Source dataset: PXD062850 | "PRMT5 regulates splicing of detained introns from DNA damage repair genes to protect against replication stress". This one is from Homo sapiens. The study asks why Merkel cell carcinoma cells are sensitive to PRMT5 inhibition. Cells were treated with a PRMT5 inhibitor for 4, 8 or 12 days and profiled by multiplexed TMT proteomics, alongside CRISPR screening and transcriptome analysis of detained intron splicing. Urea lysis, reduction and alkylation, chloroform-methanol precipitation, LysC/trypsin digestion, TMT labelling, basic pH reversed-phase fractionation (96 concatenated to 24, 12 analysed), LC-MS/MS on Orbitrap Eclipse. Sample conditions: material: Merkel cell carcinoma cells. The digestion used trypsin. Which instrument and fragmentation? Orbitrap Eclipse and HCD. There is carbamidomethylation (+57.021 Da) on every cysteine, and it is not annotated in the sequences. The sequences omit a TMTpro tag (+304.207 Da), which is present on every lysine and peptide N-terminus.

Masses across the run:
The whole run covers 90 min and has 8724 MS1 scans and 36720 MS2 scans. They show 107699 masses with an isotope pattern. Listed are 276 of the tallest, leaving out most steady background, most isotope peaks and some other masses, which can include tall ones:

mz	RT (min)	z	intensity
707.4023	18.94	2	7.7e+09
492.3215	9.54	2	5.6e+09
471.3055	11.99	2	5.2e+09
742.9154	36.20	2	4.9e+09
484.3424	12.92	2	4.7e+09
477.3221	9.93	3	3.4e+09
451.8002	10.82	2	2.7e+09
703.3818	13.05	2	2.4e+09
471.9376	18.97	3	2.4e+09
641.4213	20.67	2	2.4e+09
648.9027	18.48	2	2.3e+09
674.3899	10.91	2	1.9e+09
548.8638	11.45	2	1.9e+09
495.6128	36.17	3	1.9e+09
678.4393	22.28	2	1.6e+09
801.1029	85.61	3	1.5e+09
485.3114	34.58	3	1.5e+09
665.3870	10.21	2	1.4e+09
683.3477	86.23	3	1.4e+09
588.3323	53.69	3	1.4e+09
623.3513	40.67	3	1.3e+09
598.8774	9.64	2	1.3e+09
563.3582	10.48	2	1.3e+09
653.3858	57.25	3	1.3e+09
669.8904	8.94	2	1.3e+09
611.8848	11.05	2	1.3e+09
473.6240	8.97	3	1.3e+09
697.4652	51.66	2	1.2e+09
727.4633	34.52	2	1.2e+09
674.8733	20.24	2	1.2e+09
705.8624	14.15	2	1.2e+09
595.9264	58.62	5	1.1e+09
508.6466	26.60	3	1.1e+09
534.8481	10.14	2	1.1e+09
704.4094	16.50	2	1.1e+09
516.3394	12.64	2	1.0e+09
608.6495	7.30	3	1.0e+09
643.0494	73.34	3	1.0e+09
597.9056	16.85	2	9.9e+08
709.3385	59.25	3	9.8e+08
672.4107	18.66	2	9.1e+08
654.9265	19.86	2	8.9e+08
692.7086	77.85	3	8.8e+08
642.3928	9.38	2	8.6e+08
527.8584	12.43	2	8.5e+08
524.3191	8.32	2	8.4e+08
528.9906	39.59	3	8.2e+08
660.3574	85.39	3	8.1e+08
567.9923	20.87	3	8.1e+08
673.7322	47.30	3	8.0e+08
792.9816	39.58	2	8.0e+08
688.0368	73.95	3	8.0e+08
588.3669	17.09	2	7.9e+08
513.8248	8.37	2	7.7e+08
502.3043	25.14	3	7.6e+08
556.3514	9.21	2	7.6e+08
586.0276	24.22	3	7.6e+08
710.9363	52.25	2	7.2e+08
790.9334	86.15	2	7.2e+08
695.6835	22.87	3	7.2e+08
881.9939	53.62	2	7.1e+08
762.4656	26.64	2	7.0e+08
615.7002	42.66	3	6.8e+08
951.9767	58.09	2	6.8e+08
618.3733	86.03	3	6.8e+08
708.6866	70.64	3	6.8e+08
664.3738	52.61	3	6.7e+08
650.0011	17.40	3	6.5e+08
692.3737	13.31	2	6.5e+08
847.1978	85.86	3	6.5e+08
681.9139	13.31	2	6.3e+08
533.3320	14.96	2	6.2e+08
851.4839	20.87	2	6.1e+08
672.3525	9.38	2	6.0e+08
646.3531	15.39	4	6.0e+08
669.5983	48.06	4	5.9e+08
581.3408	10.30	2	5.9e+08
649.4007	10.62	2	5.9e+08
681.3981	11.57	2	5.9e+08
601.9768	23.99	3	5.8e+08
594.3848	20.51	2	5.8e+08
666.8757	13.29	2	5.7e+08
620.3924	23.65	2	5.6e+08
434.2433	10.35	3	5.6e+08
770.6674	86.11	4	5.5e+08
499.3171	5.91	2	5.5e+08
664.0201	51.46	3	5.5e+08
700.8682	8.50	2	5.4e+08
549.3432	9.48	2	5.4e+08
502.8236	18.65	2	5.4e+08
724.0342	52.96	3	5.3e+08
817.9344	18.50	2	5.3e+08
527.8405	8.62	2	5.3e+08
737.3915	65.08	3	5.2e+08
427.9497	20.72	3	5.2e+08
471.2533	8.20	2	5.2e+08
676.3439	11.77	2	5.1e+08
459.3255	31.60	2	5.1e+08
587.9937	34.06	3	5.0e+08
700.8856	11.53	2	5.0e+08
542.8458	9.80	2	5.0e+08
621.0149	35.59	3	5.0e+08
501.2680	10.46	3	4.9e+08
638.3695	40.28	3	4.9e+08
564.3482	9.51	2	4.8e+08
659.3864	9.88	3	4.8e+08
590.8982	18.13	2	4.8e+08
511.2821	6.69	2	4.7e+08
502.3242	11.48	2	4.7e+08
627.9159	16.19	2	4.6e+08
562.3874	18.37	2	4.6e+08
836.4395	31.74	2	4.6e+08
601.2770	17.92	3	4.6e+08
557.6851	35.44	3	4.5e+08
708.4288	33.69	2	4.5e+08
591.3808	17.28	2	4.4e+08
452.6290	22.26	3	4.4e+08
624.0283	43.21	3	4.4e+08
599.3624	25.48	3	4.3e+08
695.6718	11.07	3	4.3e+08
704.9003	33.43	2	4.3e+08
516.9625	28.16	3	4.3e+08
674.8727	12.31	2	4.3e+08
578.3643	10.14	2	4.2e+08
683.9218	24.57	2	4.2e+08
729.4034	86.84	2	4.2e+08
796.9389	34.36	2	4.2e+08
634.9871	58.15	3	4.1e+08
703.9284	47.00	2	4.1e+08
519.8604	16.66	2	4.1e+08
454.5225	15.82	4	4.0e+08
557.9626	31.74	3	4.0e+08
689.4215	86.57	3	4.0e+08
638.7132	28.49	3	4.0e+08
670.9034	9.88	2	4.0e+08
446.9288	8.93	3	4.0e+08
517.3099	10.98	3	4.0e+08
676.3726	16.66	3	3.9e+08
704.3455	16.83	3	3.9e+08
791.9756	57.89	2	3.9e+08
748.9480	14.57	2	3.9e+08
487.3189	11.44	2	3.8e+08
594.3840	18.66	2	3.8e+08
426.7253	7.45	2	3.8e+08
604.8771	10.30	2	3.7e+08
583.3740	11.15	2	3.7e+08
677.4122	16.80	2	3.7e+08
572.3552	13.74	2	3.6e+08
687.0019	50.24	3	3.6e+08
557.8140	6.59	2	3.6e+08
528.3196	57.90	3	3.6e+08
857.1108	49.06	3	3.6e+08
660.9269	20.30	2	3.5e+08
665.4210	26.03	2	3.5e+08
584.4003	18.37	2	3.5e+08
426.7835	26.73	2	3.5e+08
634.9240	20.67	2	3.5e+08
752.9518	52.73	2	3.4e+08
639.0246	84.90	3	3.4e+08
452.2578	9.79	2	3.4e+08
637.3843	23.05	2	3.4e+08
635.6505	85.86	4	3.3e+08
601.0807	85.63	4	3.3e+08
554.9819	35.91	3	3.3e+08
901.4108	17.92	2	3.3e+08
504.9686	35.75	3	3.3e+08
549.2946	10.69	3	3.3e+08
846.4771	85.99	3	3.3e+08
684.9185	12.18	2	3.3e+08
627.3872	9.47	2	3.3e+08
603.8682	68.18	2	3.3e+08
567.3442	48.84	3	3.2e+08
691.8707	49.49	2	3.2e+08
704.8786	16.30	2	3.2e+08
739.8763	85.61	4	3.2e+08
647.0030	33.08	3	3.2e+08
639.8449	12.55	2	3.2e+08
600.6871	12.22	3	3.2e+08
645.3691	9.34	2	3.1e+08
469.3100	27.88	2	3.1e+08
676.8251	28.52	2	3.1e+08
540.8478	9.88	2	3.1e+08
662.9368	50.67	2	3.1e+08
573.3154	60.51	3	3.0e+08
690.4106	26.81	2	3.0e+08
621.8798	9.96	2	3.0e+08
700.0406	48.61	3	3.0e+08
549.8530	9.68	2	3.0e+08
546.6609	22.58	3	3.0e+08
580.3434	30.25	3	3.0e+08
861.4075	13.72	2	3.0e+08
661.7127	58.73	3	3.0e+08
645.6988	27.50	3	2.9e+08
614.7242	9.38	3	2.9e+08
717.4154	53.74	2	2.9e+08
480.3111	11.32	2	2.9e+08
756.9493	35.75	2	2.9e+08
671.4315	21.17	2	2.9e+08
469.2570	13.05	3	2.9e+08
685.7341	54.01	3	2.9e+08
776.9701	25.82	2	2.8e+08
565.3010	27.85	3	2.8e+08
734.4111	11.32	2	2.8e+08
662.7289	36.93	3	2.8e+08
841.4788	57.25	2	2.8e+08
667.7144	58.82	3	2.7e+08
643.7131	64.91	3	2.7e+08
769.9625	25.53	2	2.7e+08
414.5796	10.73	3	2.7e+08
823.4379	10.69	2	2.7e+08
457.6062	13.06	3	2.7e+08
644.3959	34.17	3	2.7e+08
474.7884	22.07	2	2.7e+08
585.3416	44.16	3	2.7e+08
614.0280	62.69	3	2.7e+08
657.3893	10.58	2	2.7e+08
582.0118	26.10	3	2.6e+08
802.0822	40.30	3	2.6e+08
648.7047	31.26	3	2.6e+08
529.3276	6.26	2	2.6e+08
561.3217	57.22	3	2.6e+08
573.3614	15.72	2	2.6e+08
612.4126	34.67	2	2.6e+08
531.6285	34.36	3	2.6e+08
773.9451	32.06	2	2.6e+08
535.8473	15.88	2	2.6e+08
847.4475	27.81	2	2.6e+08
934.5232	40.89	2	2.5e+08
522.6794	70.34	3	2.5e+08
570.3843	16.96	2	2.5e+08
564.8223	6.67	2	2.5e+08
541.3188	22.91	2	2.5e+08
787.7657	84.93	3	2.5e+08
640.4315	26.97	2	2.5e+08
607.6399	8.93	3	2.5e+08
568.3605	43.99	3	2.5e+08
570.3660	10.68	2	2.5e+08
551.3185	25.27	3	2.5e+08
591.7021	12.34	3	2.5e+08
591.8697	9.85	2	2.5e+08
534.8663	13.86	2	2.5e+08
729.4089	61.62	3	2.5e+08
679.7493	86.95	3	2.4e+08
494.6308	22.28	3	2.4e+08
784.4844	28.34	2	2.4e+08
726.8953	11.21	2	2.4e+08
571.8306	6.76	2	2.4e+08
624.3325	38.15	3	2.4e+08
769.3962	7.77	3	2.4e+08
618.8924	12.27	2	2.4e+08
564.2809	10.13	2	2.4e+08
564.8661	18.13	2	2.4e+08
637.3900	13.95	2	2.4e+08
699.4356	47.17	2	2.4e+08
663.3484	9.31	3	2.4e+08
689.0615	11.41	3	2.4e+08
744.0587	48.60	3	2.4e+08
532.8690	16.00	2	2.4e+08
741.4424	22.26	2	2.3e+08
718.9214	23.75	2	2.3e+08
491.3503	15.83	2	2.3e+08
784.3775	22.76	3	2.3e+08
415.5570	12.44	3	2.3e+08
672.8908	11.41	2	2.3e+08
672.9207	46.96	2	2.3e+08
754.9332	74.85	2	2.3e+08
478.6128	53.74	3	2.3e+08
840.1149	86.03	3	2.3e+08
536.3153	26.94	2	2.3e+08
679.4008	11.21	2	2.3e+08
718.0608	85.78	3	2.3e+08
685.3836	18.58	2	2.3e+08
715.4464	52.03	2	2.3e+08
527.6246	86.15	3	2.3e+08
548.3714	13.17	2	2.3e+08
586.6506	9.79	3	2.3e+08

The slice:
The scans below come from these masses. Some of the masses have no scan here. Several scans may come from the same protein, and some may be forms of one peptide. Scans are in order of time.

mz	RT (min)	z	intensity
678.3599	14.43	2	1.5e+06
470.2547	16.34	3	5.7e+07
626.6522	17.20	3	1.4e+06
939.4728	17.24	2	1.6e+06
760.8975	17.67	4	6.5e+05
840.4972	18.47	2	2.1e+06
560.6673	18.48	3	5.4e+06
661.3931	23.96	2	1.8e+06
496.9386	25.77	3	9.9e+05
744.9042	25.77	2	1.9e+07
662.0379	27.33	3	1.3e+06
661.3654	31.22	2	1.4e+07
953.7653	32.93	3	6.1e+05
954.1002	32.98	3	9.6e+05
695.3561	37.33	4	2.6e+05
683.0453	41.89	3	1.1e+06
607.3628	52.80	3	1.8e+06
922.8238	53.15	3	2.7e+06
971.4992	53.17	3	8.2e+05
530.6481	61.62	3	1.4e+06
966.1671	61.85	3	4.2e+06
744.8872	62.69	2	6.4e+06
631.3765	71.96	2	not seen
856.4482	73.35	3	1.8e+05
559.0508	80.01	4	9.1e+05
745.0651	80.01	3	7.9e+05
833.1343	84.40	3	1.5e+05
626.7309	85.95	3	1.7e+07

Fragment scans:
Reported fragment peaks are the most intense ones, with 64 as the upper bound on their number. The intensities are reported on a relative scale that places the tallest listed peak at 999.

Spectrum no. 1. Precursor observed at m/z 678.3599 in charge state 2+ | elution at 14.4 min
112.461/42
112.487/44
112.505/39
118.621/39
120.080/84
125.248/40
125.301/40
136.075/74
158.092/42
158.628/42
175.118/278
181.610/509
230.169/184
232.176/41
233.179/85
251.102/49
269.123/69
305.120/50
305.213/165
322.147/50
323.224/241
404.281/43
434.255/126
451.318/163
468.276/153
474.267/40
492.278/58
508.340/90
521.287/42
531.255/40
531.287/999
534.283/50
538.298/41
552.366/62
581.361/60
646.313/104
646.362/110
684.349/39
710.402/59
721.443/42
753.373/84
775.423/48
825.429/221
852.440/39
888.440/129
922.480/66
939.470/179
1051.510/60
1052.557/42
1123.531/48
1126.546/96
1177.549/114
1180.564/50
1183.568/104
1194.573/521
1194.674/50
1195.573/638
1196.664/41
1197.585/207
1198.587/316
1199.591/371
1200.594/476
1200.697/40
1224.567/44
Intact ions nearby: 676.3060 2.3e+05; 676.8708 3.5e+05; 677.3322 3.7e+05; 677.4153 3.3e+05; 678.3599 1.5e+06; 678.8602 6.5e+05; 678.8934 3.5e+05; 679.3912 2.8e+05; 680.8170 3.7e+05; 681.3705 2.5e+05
Candidate peptides:
#1 YLEDGGLER	99%
Ions assigned: 175.118 y1, 474.267 y4, 531.287 y5, 646.313 y6, 888.440 y8, 468.276 b1, 581.361 b2, 710.402 b3, 825.429 b4, 939.470 b6, 1052.557 b7, 158.092 y1-NH3, 136.075 imm(Y), 305.213 whole tag

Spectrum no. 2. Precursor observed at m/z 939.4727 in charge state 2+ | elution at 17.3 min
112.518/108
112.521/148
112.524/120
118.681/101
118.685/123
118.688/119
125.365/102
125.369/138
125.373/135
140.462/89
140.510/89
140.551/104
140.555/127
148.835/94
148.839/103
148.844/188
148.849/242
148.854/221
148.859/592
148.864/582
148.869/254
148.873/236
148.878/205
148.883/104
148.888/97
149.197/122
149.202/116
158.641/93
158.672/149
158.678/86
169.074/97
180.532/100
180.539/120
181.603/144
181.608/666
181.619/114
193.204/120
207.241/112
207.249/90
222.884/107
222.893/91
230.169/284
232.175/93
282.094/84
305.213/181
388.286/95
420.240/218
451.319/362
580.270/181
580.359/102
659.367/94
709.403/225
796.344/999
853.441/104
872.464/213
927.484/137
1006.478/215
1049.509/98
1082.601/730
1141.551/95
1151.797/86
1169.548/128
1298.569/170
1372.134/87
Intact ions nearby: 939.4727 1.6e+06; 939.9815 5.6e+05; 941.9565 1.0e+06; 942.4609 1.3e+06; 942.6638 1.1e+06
Candidate peptides:
#1 DCTDPLYEEK	99%
Ions assigned: 451.319 y1, 580.359 y2, 709.403 y3, 872.464 y4, 1082.601 y6, 420.240 b1, 580.270 b2, 796.344 b4, 1006.478 b6, 1169.548 b7, 1141.551 a7, 305.213 whole tag

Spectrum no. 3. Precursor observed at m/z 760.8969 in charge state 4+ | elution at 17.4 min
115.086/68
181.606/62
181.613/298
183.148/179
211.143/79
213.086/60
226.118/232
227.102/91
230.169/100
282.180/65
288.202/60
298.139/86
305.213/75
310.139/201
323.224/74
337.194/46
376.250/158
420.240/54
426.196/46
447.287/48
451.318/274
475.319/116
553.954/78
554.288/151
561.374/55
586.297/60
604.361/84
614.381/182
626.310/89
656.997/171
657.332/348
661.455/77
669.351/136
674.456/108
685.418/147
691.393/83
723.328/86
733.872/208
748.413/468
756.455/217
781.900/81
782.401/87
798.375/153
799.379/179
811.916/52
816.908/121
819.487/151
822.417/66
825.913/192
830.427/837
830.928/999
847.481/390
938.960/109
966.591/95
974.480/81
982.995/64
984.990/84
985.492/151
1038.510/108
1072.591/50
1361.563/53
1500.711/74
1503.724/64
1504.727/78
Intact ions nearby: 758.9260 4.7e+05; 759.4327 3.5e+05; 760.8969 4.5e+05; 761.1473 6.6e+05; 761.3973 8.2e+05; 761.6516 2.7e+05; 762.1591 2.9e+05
Candidate peptides:
#1 AVESGVPQPPDPPVQRDEEEEK	90%
Ions assigned: 451.318 y1, 781.900 y10++, 830.427 y11++, 553.954 y11+++, 984.990 y14++, 656.997 y14+++, 376.250 b1, 475.319 b2, 604.361 b3, 691.393 b4, 748.413 b5, 847.481 b6, 1072.591 b8, 819.487 a6, 310.139 PPD internal, 305.213 whole tag, 554.288 y11+++ iso1, 657.332 y14+++ iso1, 782.401 y10++ iso1, 830.928 y11++ iso1, 985.492 y14++ iso1

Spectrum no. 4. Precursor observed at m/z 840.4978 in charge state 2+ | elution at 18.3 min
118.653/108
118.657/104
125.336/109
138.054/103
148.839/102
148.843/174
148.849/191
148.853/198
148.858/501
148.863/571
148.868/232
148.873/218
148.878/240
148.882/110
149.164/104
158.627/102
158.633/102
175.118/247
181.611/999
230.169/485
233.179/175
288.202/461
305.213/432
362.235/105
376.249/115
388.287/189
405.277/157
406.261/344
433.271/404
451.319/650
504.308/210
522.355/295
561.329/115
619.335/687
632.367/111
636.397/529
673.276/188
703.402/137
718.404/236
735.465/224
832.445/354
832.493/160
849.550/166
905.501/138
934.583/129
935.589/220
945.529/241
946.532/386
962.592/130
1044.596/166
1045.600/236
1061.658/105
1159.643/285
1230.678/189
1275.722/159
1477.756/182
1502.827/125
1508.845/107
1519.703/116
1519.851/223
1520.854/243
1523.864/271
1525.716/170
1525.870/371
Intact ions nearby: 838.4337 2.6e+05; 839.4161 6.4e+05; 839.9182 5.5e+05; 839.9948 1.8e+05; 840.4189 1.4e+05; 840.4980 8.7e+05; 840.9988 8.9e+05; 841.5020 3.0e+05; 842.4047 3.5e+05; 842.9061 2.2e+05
Candidate peptides:
#1 QADVNLVNAK	99%
Ions assigned: 451.319 y1, 522.355 y2, 636.397 y3, 735.465 y4, 962.592 y6, 1061.658 y7, 433.271 b1, 504.308 b2, 619.335 b3, 718.404 b4, 832.445 b5, 945.529 b6, 1044.596 b7, 405.277 a1, 305.213 whole tag

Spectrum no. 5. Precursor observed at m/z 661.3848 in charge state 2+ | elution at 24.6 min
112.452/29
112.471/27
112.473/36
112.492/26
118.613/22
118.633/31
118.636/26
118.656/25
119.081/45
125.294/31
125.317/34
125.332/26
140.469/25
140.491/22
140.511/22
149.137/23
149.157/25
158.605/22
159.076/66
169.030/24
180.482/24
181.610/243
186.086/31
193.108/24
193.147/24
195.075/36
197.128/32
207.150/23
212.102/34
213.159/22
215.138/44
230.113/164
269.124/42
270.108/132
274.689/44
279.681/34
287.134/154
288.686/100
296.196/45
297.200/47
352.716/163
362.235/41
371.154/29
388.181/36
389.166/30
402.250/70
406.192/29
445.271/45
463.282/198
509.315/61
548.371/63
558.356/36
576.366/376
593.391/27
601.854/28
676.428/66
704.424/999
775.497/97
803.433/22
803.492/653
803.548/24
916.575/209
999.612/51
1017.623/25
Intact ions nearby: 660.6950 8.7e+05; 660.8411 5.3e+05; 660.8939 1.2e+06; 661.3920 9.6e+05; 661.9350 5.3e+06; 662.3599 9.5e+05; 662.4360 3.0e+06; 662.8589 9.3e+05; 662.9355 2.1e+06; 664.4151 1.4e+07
Candidate peptides:
#1 GTIQVITQGT	99%
Ions assigned: 406.192 y4, 362.235 b1, 463.282 b2, 576.366 b3, 704.424 b4, 803.492 b5, 916.575 b6, 1017.623 b7, 159.076 y2-H2O, 287.134 y3-H2O, 388.181 y4-H2O, 389.166 y4-NH3, 445.271 b2-H2O, 558.356 b3-H2O, 999.612 b7-H2O, 548.371 a3, 676.428 a4, 775.497 a5, 186.086 QG internal, 197.128 TI-H2O internal, 212.102 TQ-H2O internal, 213.159 VI internal, 215.138 TI internal, 230.113 TQ internal

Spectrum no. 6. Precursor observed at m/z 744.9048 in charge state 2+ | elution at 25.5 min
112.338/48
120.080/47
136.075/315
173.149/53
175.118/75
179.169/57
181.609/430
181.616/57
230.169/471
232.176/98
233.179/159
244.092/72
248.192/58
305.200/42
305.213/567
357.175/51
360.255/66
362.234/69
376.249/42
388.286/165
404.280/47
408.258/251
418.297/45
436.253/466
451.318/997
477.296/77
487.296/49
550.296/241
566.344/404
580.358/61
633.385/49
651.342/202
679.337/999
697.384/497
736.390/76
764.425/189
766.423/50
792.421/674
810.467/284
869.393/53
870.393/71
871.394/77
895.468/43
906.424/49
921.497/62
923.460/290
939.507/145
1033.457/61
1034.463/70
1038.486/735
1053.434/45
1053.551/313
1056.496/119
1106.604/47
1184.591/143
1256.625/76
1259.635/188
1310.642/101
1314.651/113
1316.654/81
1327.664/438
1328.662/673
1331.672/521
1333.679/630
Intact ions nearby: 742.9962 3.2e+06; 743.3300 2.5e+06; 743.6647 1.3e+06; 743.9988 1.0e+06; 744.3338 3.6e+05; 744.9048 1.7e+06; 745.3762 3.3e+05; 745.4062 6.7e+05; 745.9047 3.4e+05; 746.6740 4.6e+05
Candidate peptides:
#1 MNEIMDK	99%
Ions assigned: 451.318 y1, 566.344 y2, 697.384 y3, 810.467 y4, 939.507 y5, 1053.551 y6, 436.253 b1, 550.296 b2, 679.337 b3, 792.421 b4, 923.460 b5, 1038.486 b6, 921.497 y5-H2O, 408.258 a1, 651.342 a3, 764.425 a4, 895.468 a5, 736.390 p-NH3++, 244.092 NE internal, 357.175 NEI internal, 305.213 whole tag

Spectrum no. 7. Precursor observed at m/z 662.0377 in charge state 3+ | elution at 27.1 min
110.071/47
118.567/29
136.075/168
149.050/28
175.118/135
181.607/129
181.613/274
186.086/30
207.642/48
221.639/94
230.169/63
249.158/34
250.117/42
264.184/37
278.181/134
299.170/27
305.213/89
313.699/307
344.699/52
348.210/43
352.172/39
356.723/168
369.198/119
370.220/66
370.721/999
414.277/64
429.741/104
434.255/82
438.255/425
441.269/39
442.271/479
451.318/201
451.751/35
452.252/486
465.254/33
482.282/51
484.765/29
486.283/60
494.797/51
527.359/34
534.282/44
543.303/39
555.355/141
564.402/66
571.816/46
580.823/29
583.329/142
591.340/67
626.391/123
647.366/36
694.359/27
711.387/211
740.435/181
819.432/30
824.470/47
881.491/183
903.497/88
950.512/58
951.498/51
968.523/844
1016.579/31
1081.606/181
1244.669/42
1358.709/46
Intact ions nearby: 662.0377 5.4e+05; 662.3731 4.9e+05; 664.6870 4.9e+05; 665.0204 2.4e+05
Candidate peptides:
#1 HIANYISGIQTIGHR	99%
Ions assigned: 175.118 y1, 369.198 y3, 482.282 y4, 583.329 y5, 711.387 y6, 824.470 y7, 881.491 y8, 968.523 y9, 484.765 y9++, 1081.606 y10, 1244.669 y11, 1358.709 y12, 442.271 b1, 221.639 b1++, 555.355 b2, 278.181 b2++, 626.391 b3, 313.699 b3++, 740.435 b4, 370.721 b4++, 903.497 b5, 452.252 b5++, 1016.579 b6, 580.823 b8++, 352.172 y3-NH3, 465.254 y4-NH3, 694.359 y6-NH3, 950.512 y9-H2O, 951.498 y9-NH3, 543.303 b7-H2O++, 571.816 b8-H2O++, 414.277 a1, 527.359 a2, 186.086 AN internal, 299.170 IAN internal, 110.071 imm(H), 136.075 imm(Y), 305.213 whole tag

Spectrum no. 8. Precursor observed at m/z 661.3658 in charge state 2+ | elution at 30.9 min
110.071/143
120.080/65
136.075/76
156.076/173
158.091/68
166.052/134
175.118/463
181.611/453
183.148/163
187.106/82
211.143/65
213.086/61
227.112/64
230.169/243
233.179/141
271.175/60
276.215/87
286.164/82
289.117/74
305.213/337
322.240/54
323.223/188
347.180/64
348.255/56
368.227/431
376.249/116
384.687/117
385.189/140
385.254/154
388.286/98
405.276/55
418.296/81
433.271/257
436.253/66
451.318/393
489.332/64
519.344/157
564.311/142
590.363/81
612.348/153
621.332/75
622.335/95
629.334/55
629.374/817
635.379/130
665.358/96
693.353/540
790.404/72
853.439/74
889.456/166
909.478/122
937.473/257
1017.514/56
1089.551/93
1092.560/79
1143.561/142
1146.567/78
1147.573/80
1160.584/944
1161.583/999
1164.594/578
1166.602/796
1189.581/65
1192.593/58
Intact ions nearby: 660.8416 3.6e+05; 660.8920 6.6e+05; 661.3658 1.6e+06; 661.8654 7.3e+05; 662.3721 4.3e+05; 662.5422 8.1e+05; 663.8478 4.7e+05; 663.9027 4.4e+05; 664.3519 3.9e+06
Candidate peptides:
#1 QMEPFPLR	99%
Ions assigned: 175.118 y1, 385.254 y3, 629.374 y5, 889.456 y7, 433.271 b1, 564.311 b2, 693.353 b3, 790.404 b4, 937.473 b5, 158.091 y1-NH3, 271.175 y2-NH3, 368.227 y3-NH3, 612.348 y5-NH3, 405.276 a1, 665.358 a3, 909.478 a5, 120.080 imm(F), 305.213 whole tag

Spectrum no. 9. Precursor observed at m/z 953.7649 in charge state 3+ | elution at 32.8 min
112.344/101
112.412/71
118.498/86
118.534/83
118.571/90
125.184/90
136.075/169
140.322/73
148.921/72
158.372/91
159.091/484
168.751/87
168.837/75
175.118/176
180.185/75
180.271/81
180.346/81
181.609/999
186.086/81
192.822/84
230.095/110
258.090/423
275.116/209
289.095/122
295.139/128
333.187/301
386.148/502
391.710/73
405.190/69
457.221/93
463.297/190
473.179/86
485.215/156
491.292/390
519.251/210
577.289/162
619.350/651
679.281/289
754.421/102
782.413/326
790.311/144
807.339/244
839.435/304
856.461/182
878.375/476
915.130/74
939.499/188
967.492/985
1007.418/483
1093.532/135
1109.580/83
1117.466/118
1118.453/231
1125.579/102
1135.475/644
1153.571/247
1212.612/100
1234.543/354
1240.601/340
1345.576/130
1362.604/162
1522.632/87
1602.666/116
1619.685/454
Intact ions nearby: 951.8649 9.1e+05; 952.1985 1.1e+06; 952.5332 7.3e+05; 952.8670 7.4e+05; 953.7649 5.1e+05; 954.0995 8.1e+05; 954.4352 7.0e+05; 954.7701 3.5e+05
Candidate peptides:
#1 WQYGQWSPCQVQEAQCGEGTR	99%
Ions assigned: 175.118 y1, 333.187 y3, 519.251 y5, 679.281 y6, 807.339 y7, 878.375 y8, 1007.418 y9, 1135.475 y10, 1234.543 y11, 1362.604 y12, 1522.632 y13, 1619.685 y14, 491.292 b1, 619.350 b2, 782.413 b3, 839.435 b4, 967.492 b5, 1153.571 b6, 1240.601 b7, 790.311 y7-NH3, 1117.466 y10-H2O, 1118.453 y10-NH3, 1345.576 y12-NH3, 1602.666 y14-NH3, 463.297 a1, 754.421 a3, 939.499 a5, 1125.579 a6, 1212.612 a7, 186.086 GQ internal, 230.095 PC-CO internal, 258.090 PC internal, 289.095 CQ internal, 386.148 PCQ internal, 473.179 SPCQ internal, 485.215 PCQV internal, 136.075 imm(Y), 159.091 imm(W)

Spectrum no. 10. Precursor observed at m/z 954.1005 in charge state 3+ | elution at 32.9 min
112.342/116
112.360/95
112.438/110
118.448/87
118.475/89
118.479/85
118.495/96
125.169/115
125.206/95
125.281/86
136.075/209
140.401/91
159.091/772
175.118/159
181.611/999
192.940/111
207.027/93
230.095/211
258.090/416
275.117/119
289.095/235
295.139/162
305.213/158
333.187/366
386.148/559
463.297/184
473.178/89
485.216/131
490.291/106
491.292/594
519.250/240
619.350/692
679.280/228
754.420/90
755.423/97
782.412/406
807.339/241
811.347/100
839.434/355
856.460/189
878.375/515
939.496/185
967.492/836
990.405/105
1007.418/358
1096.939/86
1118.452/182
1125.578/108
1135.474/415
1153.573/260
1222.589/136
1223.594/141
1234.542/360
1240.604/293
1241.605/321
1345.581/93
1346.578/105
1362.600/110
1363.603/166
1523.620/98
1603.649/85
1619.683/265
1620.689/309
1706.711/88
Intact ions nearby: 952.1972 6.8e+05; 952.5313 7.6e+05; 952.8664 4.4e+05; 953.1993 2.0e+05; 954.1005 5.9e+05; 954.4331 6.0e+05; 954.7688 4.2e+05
Candidate peptides:
#1 WQYGQWSPCQVQEAQCGEGTR selected as M+1	99%
Ions assigned: 175.118 y1, 333.187 y3, 519.250 y5, 679.280 y6, 807.339 y7, 878.375 y8, 1007.418 y9, 1135.474 y10, 1234.542 y11, 1362.600 y12, 1619.683 y14, 1706.711 y15, 491.292 b1, 619.350 b2, 782.412 b3, 839.434 b4, 967.492 b5, 1153.573 b6, 1240.604 b7, 1118.452 y10-NH3, 1345.581 y12-NH3, 1222.589 b7-H2O, 463.297 a1, 754.420 a3, 939.496 a5, 1125.578 a6, 230.095 PC-CO internal, 258.090 PC internal, 289.095 CQ internal, 386.148 PCQ internal, 473.178 SPCQ internal, 485.216 PCQV internal, 136.075 imm(Y), 159.091 imm(W), 305.213 whole tag, 755.423 a3 iso1, 1223.594 b7-H2O iso1, 1241.605 b7 iso1, 1346.578 y12-NH3 iso1, 1363.603 y12 iso1, 1620.689 y14 iso1

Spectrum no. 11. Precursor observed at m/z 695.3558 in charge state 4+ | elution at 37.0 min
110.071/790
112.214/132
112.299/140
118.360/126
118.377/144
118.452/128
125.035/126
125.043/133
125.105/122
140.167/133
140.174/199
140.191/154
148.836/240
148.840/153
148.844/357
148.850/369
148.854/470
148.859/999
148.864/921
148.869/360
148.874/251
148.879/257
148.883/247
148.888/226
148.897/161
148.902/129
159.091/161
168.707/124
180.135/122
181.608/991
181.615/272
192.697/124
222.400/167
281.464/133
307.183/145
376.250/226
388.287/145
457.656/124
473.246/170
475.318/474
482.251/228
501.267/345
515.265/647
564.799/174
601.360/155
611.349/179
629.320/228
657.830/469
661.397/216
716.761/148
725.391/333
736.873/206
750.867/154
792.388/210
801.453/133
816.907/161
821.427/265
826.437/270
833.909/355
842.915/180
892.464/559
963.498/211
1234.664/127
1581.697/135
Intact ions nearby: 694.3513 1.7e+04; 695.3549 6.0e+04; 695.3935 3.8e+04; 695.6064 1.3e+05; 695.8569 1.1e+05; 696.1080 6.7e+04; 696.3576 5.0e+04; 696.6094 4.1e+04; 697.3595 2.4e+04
Candidate peptides:
#1 AVWCAHVEGWTTLHTNCK	99%
Ions assigned: 611.349 y2, 725.391 y3, 826.437 y4, 963.498 y5, 482.251 y5++, 376.250 b1, 475.318 b2, 661.397 b3, 821.427 b4, 892.464 b5, 515.265 b6++, 564.799 b7++, 629.320 b8++, 657.830 b9++, 750.867 b10++, 473.246 y5-H2O++, 816.907 y11-H2O++, 792.388 b11-H2O++, 842.915 b12-H2O++, 110.071 imm(H), 159.091 imm(W)

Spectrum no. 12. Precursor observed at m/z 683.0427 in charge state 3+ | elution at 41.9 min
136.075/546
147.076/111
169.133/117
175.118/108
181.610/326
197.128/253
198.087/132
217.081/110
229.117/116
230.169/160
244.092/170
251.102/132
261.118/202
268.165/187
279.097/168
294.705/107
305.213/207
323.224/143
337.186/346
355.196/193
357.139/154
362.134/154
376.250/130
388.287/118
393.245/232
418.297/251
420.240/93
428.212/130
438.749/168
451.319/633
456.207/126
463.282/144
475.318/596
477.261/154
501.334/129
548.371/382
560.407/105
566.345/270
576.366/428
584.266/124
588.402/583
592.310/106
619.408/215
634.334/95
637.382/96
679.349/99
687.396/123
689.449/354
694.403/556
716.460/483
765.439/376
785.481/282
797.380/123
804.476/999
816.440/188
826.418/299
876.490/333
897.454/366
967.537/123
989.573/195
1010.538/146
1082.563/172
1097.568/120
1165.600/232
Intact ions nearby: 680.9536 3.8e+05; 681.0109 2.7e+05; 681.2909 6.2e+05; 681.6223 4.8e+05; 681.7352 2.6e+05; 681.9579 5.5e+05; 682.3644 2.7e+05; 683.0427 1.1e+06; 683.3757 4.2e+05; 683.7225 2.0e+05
Candidate peptides:
#1 ASLLDYDTVAGADK	99%
Ions assigned: 451.319 y1, 566.345 y2, 637.382 y3, 694.403 y4, 765.439 y5, 376.250 b1, 463.282 b2, 576.366 b3, 689.449 b4, 804.476 b5, 967.537 b6, 1082.563 b7, 1165.600 b8-H2O, 548.371 a3, 244.092 GAD internal, 136.075 imm(Y), 305.213 whole tag

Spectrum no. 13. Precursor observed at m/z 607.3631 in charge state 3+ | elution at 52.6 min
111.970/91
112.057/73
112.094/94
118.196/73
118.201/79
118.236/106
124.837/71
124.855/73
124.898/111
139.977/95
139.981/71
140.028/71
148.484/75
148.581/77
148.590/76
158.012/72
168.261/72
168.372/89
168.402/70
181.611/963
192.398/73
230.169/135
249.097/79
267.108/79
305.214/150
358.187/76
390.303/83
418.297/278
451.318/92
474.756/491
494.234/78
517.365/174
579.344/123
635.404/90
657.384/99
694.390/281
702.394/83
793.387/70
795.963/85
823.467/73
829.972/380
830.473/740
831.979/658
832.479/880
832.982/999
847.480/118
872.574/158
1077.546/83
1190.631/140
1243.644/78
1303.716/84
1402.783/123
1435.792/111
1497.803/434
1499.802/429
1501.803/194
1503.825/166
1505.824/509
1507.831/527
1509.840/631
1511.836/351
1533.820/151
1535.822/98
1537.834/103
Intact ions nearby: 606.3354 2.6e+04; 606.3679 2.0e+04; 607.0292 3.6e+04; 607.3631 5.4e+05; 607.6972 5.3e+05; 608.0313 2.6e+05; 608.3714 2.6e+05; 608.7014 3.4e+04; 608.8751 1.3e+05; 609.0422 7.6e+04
Candidate peptides: unknown

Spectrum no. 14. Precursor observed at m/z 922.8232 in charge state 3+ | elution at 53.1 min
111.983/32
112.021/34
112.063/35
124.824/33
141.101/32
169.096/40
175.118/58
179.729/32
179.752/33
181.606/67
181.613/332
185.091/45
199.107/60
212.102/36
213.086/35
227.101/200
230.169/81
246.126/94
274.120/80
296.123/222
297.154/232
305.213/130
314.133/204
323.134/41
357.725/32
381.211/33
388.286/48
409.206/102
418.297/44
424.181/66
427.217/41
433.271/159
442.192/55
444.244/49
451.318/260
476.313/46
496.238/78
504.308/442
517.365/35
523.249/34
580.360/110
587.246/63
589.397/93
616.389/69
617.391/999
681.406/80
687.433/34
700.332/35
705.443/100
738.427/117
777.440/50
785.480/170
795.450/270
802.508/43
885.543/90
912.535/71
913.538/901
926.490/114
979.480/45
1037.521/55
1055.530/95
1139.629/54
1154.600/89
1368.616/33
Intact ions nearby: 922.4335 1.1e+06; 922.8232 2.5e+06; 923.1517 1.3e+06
Candidate peptides:
#1 QALPAQPESLCIVEMGGTEK	99%
Ions assigned: 451.318 y1, 580.360 y2, 681.406 y3, 738.427 y4, 795.450 y5, 926.490 y6, 1055.530 y7, 1154.600 y8, 433.271 b1, 504.308 b2, 617.391 b3, 785.480 b5, 913.538 b6, 1139.629 b8, 777.440 y5-H2O, 1037.521 y7-H2O, 476.313 a2, 589.397 a3, 885.543 a6, 141.101 PA-CO internal, 169.096 PA internal, 199.107 PE-CO internal, 227.101 PE internal, 246.126 LC-CO internal, 274.120 LC internal, 296.123 PES-H2O internal, 297.154 PAQ internal, 314.133 PES internal, 427.217 PESL internal, 442.192 QPES internal, 523.249 PAQPE internal, 587.246 PESLC internal, 700.332 PESLCI internal, 305.213 whole tag

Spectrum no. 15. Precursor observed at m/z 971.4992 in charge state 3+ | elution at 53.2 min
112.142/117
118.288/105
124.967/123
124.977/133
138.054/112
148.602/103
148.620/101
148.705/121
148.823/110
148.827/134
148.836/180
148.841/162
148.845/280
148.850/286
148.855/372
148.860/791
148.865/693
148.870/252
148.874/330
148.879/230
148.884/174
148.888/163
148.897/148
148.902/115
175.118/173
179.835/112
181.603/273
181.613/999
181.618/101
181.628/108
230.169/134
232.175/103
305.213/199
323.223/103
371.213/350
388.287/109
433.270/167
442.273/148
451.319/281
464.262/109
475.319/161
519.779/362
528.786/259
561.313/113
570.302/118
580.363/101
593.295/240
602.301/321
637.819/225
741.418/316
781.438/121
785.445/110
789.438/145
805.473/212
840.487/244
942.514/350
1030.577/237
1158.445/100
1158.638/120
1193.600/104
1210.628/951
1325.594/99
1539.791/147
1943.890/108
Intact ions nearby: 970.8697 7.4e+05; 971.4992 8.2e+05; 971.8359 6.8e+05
Candidate peptides:
#1 HGLEVSEM[Oxidation]AVSELPGNPNAVWTVR	99%
Ions assigned: 175.118 y1, 561.313 y4, 942.514 y8, 1210.628 y11, 1539.791 y14, 442.273 b1, 741.418 b4, 371.213 b4++, 840.487 b5, 464.262 b6++, 528.786 b7++, 602.301 b8++, 637.819 b9++, 1193.600 y11-NH3, 519.779 b7-H2O++, 593.295 b8-H2O++, 305.213 whole tag

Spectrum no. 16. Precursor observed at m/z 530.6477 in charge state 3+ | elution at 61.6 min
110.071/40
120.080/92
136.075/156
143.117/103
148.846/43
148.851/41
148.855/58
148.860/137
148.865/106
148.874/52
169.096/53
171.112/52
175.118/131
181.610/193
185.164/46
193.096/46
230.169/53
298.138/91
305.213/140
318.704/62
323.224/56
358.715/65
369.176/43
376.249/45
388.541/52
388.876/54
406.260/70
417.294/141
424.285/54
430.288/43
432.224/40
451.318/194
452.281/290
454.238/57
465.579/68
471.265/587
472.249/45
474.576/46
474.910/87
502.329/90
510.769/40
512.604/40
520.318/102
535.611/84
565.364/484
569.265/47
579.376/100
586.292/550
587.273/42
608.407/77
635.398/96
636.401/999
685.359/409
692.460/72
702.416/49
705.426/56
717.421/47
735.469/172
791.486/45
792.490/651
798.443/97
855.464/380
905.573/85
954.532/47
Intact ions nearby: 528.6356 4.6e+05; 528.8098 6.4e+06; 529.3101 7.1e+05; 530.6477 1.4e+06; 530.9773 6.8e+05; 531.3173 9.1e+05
Candidate peptides:
#1 FLAVGLVDNT[Dehydrated]VR	85%
Ions assigned: 175.118 y1, 471.265 y4, 586.292 y5, 685.359 y6, 798.443 y7, 855.464 y8, 954.532 y9, 452.281 b1, 565.364 b2, 636.401 b3, 735.469 b4, 792.490 b5, 905.573 b6, 454.238 y4-NH3, 569.265 y5-NH3, 424.285 a1, 608.407 a3, 143.117 AV-CO internal, 171.112 AV internal, 120.080 imm(F), 305.213 whole tag

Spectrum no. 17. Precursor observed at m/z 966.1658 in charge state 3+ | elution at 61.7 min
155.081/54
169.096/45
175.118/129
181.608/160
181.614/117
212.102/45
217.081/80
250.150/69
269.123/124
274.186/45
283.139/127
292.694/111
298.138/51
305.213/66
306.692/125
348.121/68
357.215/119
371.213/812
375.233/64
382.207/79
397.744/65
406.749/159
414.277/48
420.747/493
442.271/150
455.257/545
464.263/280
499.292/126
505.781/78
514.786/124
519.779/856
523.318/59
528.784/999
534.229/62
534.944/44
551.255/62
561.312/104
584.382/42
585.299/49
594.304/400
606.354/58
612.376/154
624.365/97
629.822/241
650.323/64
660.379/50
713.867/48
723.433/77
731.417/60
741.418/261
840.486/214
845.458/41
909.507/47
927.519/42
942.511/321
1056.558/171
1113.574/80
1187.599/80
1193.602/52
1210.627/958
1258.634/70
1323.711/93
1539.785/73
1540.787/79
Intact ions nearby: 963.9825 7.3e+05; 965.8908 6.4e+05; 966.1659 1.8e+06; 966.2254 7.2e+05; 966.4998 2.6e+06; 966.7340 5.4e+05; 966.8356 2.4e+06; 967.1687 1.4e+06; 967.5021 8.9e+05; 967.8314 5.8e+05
Compared with scan 15, this peptide measures about 16.00 Da lighter. Recurring here: that scan's b5, b6++, b7++, y1, y4, y8, y11 and y14. Moved by the same mass, divided by the ion's charge: scan 15's b8++ to 594.304, b9++ to 629.822.
Candidate peptides:
#1 HGLEVSEMAVSELPGNPNAVWTVR	95%
Ions assigned: 175.118 y1, 274.186 y2, 375.233 y3, 561.312 y4, 660.379 y5, 731.417 y6, 845.458 y7, 942.511 y8, 1113.574 y10, 1210.627 y11, 1323.711 y12, 1539.785 y14, 442.271 b1, 499.292 b2, 250.150 b2++, 612.376 b3, 306.692 b3++, 741.418 b4, 371.213 b4++, 840.486 b5, 420.747 b5++, 927.519 b6, 464.263 b6++, 1056.558 b7, 528.784 b7++, 1187.599 b8, 594.304 b8++, 1258.634 b9, 629.822 b9++, 1193.602 y11-NH3, 909.507 b6-H2O, 455.257 b6-H2O++, 519.779 b7-H2O++, 585.299 b8-H2O++, 713.867 b11-H2O++, 414.277 a1, 584.382 a3, 155.081 PG internal, 212.102 NP internal, 217.081 SE internal, 269.123 PGN internal, 283.139 PNA internal, 348.121 SEM internal, 382.207 LPGN internal, 551.255 PGNPNA internal, 305.213 whole tag, 1540.787 y14 iso1

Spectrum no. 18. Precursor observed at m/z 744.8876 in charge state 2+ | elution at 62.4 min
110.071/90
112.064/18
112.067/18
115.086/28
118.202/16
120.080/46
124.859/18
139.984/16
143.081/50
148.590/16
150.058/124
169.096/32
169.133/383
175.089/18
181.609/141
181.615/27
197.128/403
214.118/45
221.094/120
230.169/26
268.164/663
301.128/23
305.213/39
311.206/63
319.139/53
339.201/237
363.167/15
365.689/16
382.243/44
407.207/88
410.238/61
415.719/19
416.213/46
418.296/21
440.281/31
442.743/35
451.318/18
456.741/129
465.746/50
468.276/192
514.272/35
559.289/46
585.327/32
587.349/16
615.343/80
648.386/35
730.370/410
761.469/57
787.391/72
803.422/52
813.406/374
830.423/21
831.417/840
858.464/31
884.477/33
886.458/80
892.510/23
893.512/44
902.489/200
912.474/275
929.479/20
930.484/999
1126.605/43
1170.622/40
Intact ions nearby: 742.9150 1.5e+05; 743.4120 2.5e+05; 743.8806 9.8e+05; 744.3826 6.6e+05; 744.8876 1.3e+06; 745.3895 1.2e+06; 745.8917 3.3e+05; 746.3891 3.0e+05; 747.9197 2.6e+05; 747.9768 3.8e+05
Candidate peptides:
#1 YFDTVPVAAAM	99%
Ions assigned: 150.058 y1, 221.094 y2, 363.167 y4, 559.289 y6, 468.276 b1, 615.343 b2, 730.370 b3, 831.417 b4, 930.484 b5, 1126.605 b7, 813.406 b4-H2O, 912.474 b5-H2O, 440.281 a1, 587.349 a2, 803.422 a4, 902.489 a5, 115.086 AA-CO internal, 143.081 AA internal, 169.133 VP-CO internal, 197.128 VP internal, 214.118 AAA internal, 268.164 PVA internal, 339.201 PVAA internal, 410.238 PVAAA internal, 120.080 imm(F), 305.213 whole tag

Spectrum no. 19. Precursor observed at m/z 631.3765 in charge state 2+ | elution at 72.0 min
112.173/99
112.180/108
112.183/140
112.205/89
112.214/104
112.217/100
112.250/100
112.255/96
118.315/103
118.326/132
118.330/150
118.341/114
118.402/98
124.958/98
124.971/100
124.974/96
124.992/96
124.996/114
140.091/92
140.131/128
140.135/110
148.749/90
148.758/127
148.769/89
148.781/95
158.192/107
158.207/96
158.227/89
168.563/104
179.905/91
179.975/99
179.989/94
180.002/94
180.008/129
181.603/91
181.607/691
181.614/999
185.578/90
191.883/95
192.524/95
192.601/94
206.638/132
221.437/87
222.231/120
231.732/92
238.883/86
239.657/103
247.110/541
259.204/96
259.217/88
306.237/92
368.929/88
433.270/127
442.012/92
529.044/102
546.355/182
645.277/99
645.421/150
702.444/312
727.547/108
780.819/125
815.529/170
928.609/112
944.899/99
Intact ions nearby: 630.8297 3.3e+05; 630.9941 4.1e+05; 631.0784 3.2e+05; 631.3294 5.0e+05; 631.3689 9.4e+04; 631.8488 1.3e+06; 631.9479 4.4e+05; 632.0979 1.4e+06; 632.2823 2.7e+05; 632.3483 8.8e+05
Candidate peptides:
#1 QLVGLLSPM	99%
Ions assigned: 247.110 y2, 433.270 b1, 546.355 b2, 645.421 b3, 702.444 b4, 815.529 b5, 928.609 b6

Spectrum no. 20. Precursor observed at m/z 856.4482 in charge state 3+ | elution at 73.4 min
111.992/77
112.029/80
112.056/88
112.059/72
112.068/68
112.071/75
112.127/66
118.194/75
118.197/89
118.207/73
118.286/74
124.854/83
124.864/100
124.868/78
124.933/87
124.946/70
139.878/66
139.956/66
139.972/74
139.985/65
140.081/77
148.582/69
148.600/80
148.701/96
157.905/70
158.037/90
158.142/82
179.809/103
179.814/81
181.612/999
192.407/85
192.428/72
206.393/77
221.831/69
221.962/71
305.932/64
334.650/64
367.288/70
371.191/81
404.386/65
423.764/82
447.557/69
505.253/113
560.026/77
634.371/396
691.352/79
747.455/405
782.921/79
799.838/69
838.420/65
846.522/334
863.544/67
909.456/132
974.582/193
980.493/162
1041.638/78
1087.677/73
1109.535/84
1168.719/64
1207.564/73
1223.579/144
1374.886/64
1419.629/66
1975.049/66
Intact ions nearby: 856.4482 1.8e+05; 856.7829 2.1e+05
Candidate peptides:
#1 TLDLVQLEQNEAAFSVAVCR	99%
Ions assigned: 505.253 y4, 691.352 y6, 838.420 y7, 909.456 y8, 980.493 y9, 1109.535 y10, 1223.579 y11, 634.371 b3, 747.455 b4, 846.522 b5, 974.582 b6, 371.191 QLE internal

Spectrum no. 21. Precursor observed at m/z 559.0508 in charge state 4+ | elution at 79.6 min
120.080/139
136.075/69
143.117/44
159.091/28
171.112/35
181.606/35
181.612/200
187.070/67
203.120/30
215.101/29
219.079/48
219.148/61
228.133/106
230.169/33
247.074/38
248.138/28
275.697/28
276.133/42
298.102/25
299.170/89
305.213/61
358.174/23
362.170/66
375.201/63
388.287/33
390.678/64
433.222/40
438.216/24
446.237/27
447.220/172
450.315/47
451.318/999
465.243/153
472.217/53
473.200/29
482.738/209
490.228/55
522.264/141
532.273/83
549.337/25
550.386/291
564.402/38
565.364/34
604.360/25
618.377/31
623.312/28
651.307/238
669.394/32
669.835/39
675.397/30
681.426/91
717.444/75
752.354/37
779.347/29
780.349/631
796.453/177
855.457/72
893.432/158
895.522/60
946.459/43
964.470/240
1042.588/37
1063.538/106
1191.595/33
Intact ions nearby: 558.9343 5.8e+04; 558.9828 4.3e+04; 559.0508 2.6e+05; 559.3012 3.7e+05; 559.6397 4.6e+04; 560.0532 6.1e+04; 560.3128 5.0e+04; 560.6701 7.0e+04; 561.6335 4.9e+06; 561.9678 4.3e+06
Candidate peptides:
#1 CGEEIAVQFVDMVK	99%
Ions assigned: 451.318 y1, 550.386 y2, 275.697 y2++, 681.426 y3, 796.453 y4, 895.522 y5, 1042.588 y6, 465.243 b1, 522.264 b2, 651.307 b3, 780.349 b4, 893.432 b5, 964.470 b6, 1063.538 b7, 1191.595 b8, 946.459 b6-H2O, 623.312 a3, 752.354 a4, 143.117 AV-CO internal, 171.112 AV internal, 187.070 GE internal, 215.101 VD internal, 219.079 DM-CO internal, 228.133 VQ internal, 247.074 DM internal, 248.138 QF-CO internal, 276.133 QF internal, 299.170 AVQ internal, 362.170 FVD internal, 375.201 VQF internal, 446.237 AVQF internal, 490.228 QFVD internal, 120.080 imm(F), 305.213 whole tag

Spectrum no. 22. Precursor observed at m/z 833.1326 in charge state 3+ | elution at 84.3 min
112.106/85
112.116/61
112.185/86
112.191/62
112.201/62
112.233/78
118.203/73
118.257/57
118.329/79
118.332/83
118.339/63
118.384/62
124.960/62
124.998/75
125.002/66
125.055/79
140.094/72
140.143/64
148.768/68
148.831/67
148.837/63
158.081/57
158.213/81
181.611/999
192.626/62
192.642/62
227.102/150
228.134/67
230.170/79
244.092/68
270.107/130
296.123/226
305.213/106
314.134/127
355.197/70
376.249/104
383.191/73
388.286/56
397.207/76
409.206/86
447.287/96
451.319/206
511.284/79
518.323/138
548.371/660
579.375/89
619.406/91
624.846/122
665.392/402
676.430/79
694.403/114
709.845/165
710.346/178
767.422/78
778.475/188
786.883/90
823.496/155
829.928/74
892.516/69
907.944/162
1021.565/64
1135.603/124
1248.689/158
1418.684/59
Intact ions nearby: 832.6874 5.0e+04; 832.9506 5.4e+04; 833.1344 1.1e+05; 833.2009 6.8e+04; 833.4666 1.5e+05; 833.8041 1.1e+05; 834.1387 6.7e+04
Candidate peptides:
#1 AAAFLNENLPESIFGAPK	99%
Ions assigned: 451.319 y1, 548.371 y2, 619.406 y3, 676.430 y4, 823.496 y5, 376.249 b1, 447.287 b2, 518.323 b3, 665.392 b4, 778.475 b5, 892.516 b6, 1021.565 b7, 1135.603 b8, 1248.689 b9, 296.123 PES-H2O internal, 314.134 PES internal, 305.213 whole tag

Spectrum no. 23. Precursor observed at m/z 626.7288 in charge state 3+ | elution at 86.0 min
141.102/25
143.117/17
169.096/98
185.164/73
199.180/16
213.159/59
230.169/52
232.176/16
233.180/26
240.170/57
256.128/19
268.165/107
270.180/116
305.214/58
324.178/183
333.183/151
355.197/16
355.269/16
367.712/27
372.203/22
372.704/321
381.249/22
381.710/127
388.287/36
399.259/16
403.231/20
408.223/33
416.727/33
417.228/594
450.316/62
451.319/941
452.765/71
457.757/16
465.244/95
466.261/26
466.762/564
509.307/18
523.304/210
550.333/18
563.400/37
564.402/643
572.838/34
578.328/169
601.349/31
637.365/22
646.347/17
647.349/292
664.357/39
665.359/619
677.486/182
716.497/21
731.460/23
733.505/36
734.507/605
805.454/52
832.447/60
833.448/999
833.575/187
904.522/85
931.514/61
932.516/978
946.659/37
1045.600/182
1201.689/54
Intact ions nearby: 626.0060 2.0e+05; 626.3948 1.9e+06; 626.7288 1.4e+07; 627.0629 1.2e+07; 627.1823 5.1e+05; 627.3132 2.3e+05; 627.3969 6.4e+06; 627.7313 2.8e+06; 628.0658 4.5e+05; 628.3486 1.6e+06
Candidate peptides:
#1 CLSPAVIVGLLK	99%
Ions assigned: 451.319 y1, 564.402 y2, 677.486 y3, 734.507 y4, 833.575 y5, 946.659 y6, 465.244 b1, 578.328 b2, 665.359 b3, 833.448 b5, 932.516 b6, 1045.600 b7, 1201.689 b9, 716.497 y4-H2O, 647.349 b3-H2O, 550.333 a2, 637.365 a3, 805.454 a5, 904.522 a6, 141.102 PA-CO internal, 169.096 PA internal, 185.164 VI-CO internal, 213.159 VI internal, 256.128 SPA internal, 268.165 PAV internal, 270.180 IVG internal, 355.197 SPAV internal, 381.249 PAVI internal, 305.214 whole tag

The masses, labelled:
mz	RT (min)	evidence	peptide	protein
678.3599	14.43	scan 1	YLEDGGLER	EPHX1
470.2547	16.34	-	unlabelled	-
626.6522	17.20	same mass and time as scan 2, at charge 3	DCTDPLYEEK	THSD7A
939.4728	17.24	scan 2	DCTDPLYEEK	THSD7A
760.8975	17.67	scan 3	AVESGVPQPPDPPVQRDEEEEK	BCCIP
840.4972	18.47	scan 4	QADVNLVNAK	PHGDH
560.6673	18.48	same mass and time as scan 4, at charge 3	QADVNLVNAK	PHGDH
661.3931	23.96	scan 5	GTIQVITQGT	PHGDH
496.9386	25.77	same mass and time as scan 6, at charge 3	MNEIMDK	BCCIP
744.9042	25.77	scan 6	MNEIMDK	BCCIP
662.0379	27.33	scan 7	HIANYISGIQTIGHR	SF3B3
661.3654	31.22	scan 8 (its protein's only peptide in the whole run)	QMEPFPLR	PDF (rests on one peptide)
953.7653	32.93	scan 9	WQYGQWSPCQVQEAQCGEGTR	THSD7A
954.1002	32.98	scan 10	WQYGQWSPCQVQEAQCGEGTR selected as M+1	THSD7A
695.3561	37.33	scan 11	AVWCAHVEGWTTLHTNCK	THSD7A
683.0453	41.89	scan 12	ASLLDYDTVAGADK	SF3B3
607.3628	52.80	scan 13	unlabelled	-
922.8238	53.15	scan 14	QALPAQPESLCIVEMGGTEK	SF3B3
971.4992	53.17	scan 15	HGLEVSEM[Oxidation]AVSELPGNPNAVWTVR	SF3B3
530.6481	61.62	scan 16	FLAVGLVDNT[Dehydrated]VR	SF3B3
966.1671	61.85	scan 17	HGLEVSEMAVSELPGNPNAVWTVR	SF3B3
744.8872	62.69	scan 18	YFDTVPVAAAM	SF3B3
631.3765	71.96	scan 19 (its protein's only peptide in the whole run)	QLVGLLSPM	IQCB1 (rests on one peptide)
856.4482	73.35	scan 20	TLDLVQLEQNEAAFSVAVCR	SF3B3
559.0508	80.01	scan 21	CGEEIAVQFVDMVK	PHGDH
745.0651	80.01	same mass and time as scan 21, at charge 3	CGEEIAVQFVDMVK	PHGDH
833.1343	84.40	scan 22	AAAFLNENLPESIFGAPK	SF3B3
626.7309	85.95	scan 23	CLSPAVIVGLLK	PHGDH

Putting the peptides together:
- Scans 2, 9, 10 and 11: 3 peptides of Thrombospondin type-1 domain-containing protein 7A (THSD7A, Q9UPZ6). These scans cover residues 83-100, 813-822 and 1343-1363 of its 1657 residues.
- Scans 3 and 6: 2 peptides of BRCA2 and CDKN1A-interacting protein (BCCIP, Q9P287). These scans cover residues 9-30 and 301-307 of its 314 residues.
- Scans 4, 5, 21 and 23: 4 peptides of D-3-phosphoglycerate dehydrogenase (PHGDH, O43175). These scans cover residues 295-308, 352-361, 369-380 and 385-394 of its 533 residues.
- Scans 7, 12, 14, 15, 16, 17, 18, 20 and 22: 8 peptides of Splicing factor 3B subunit 3 (SF3B3, Q15393). These scans cover residues 329-339, 440-463, 604-615, 631-650, 839-856, 876-895, 985-999 and 1036-1049 of its 1217 residues.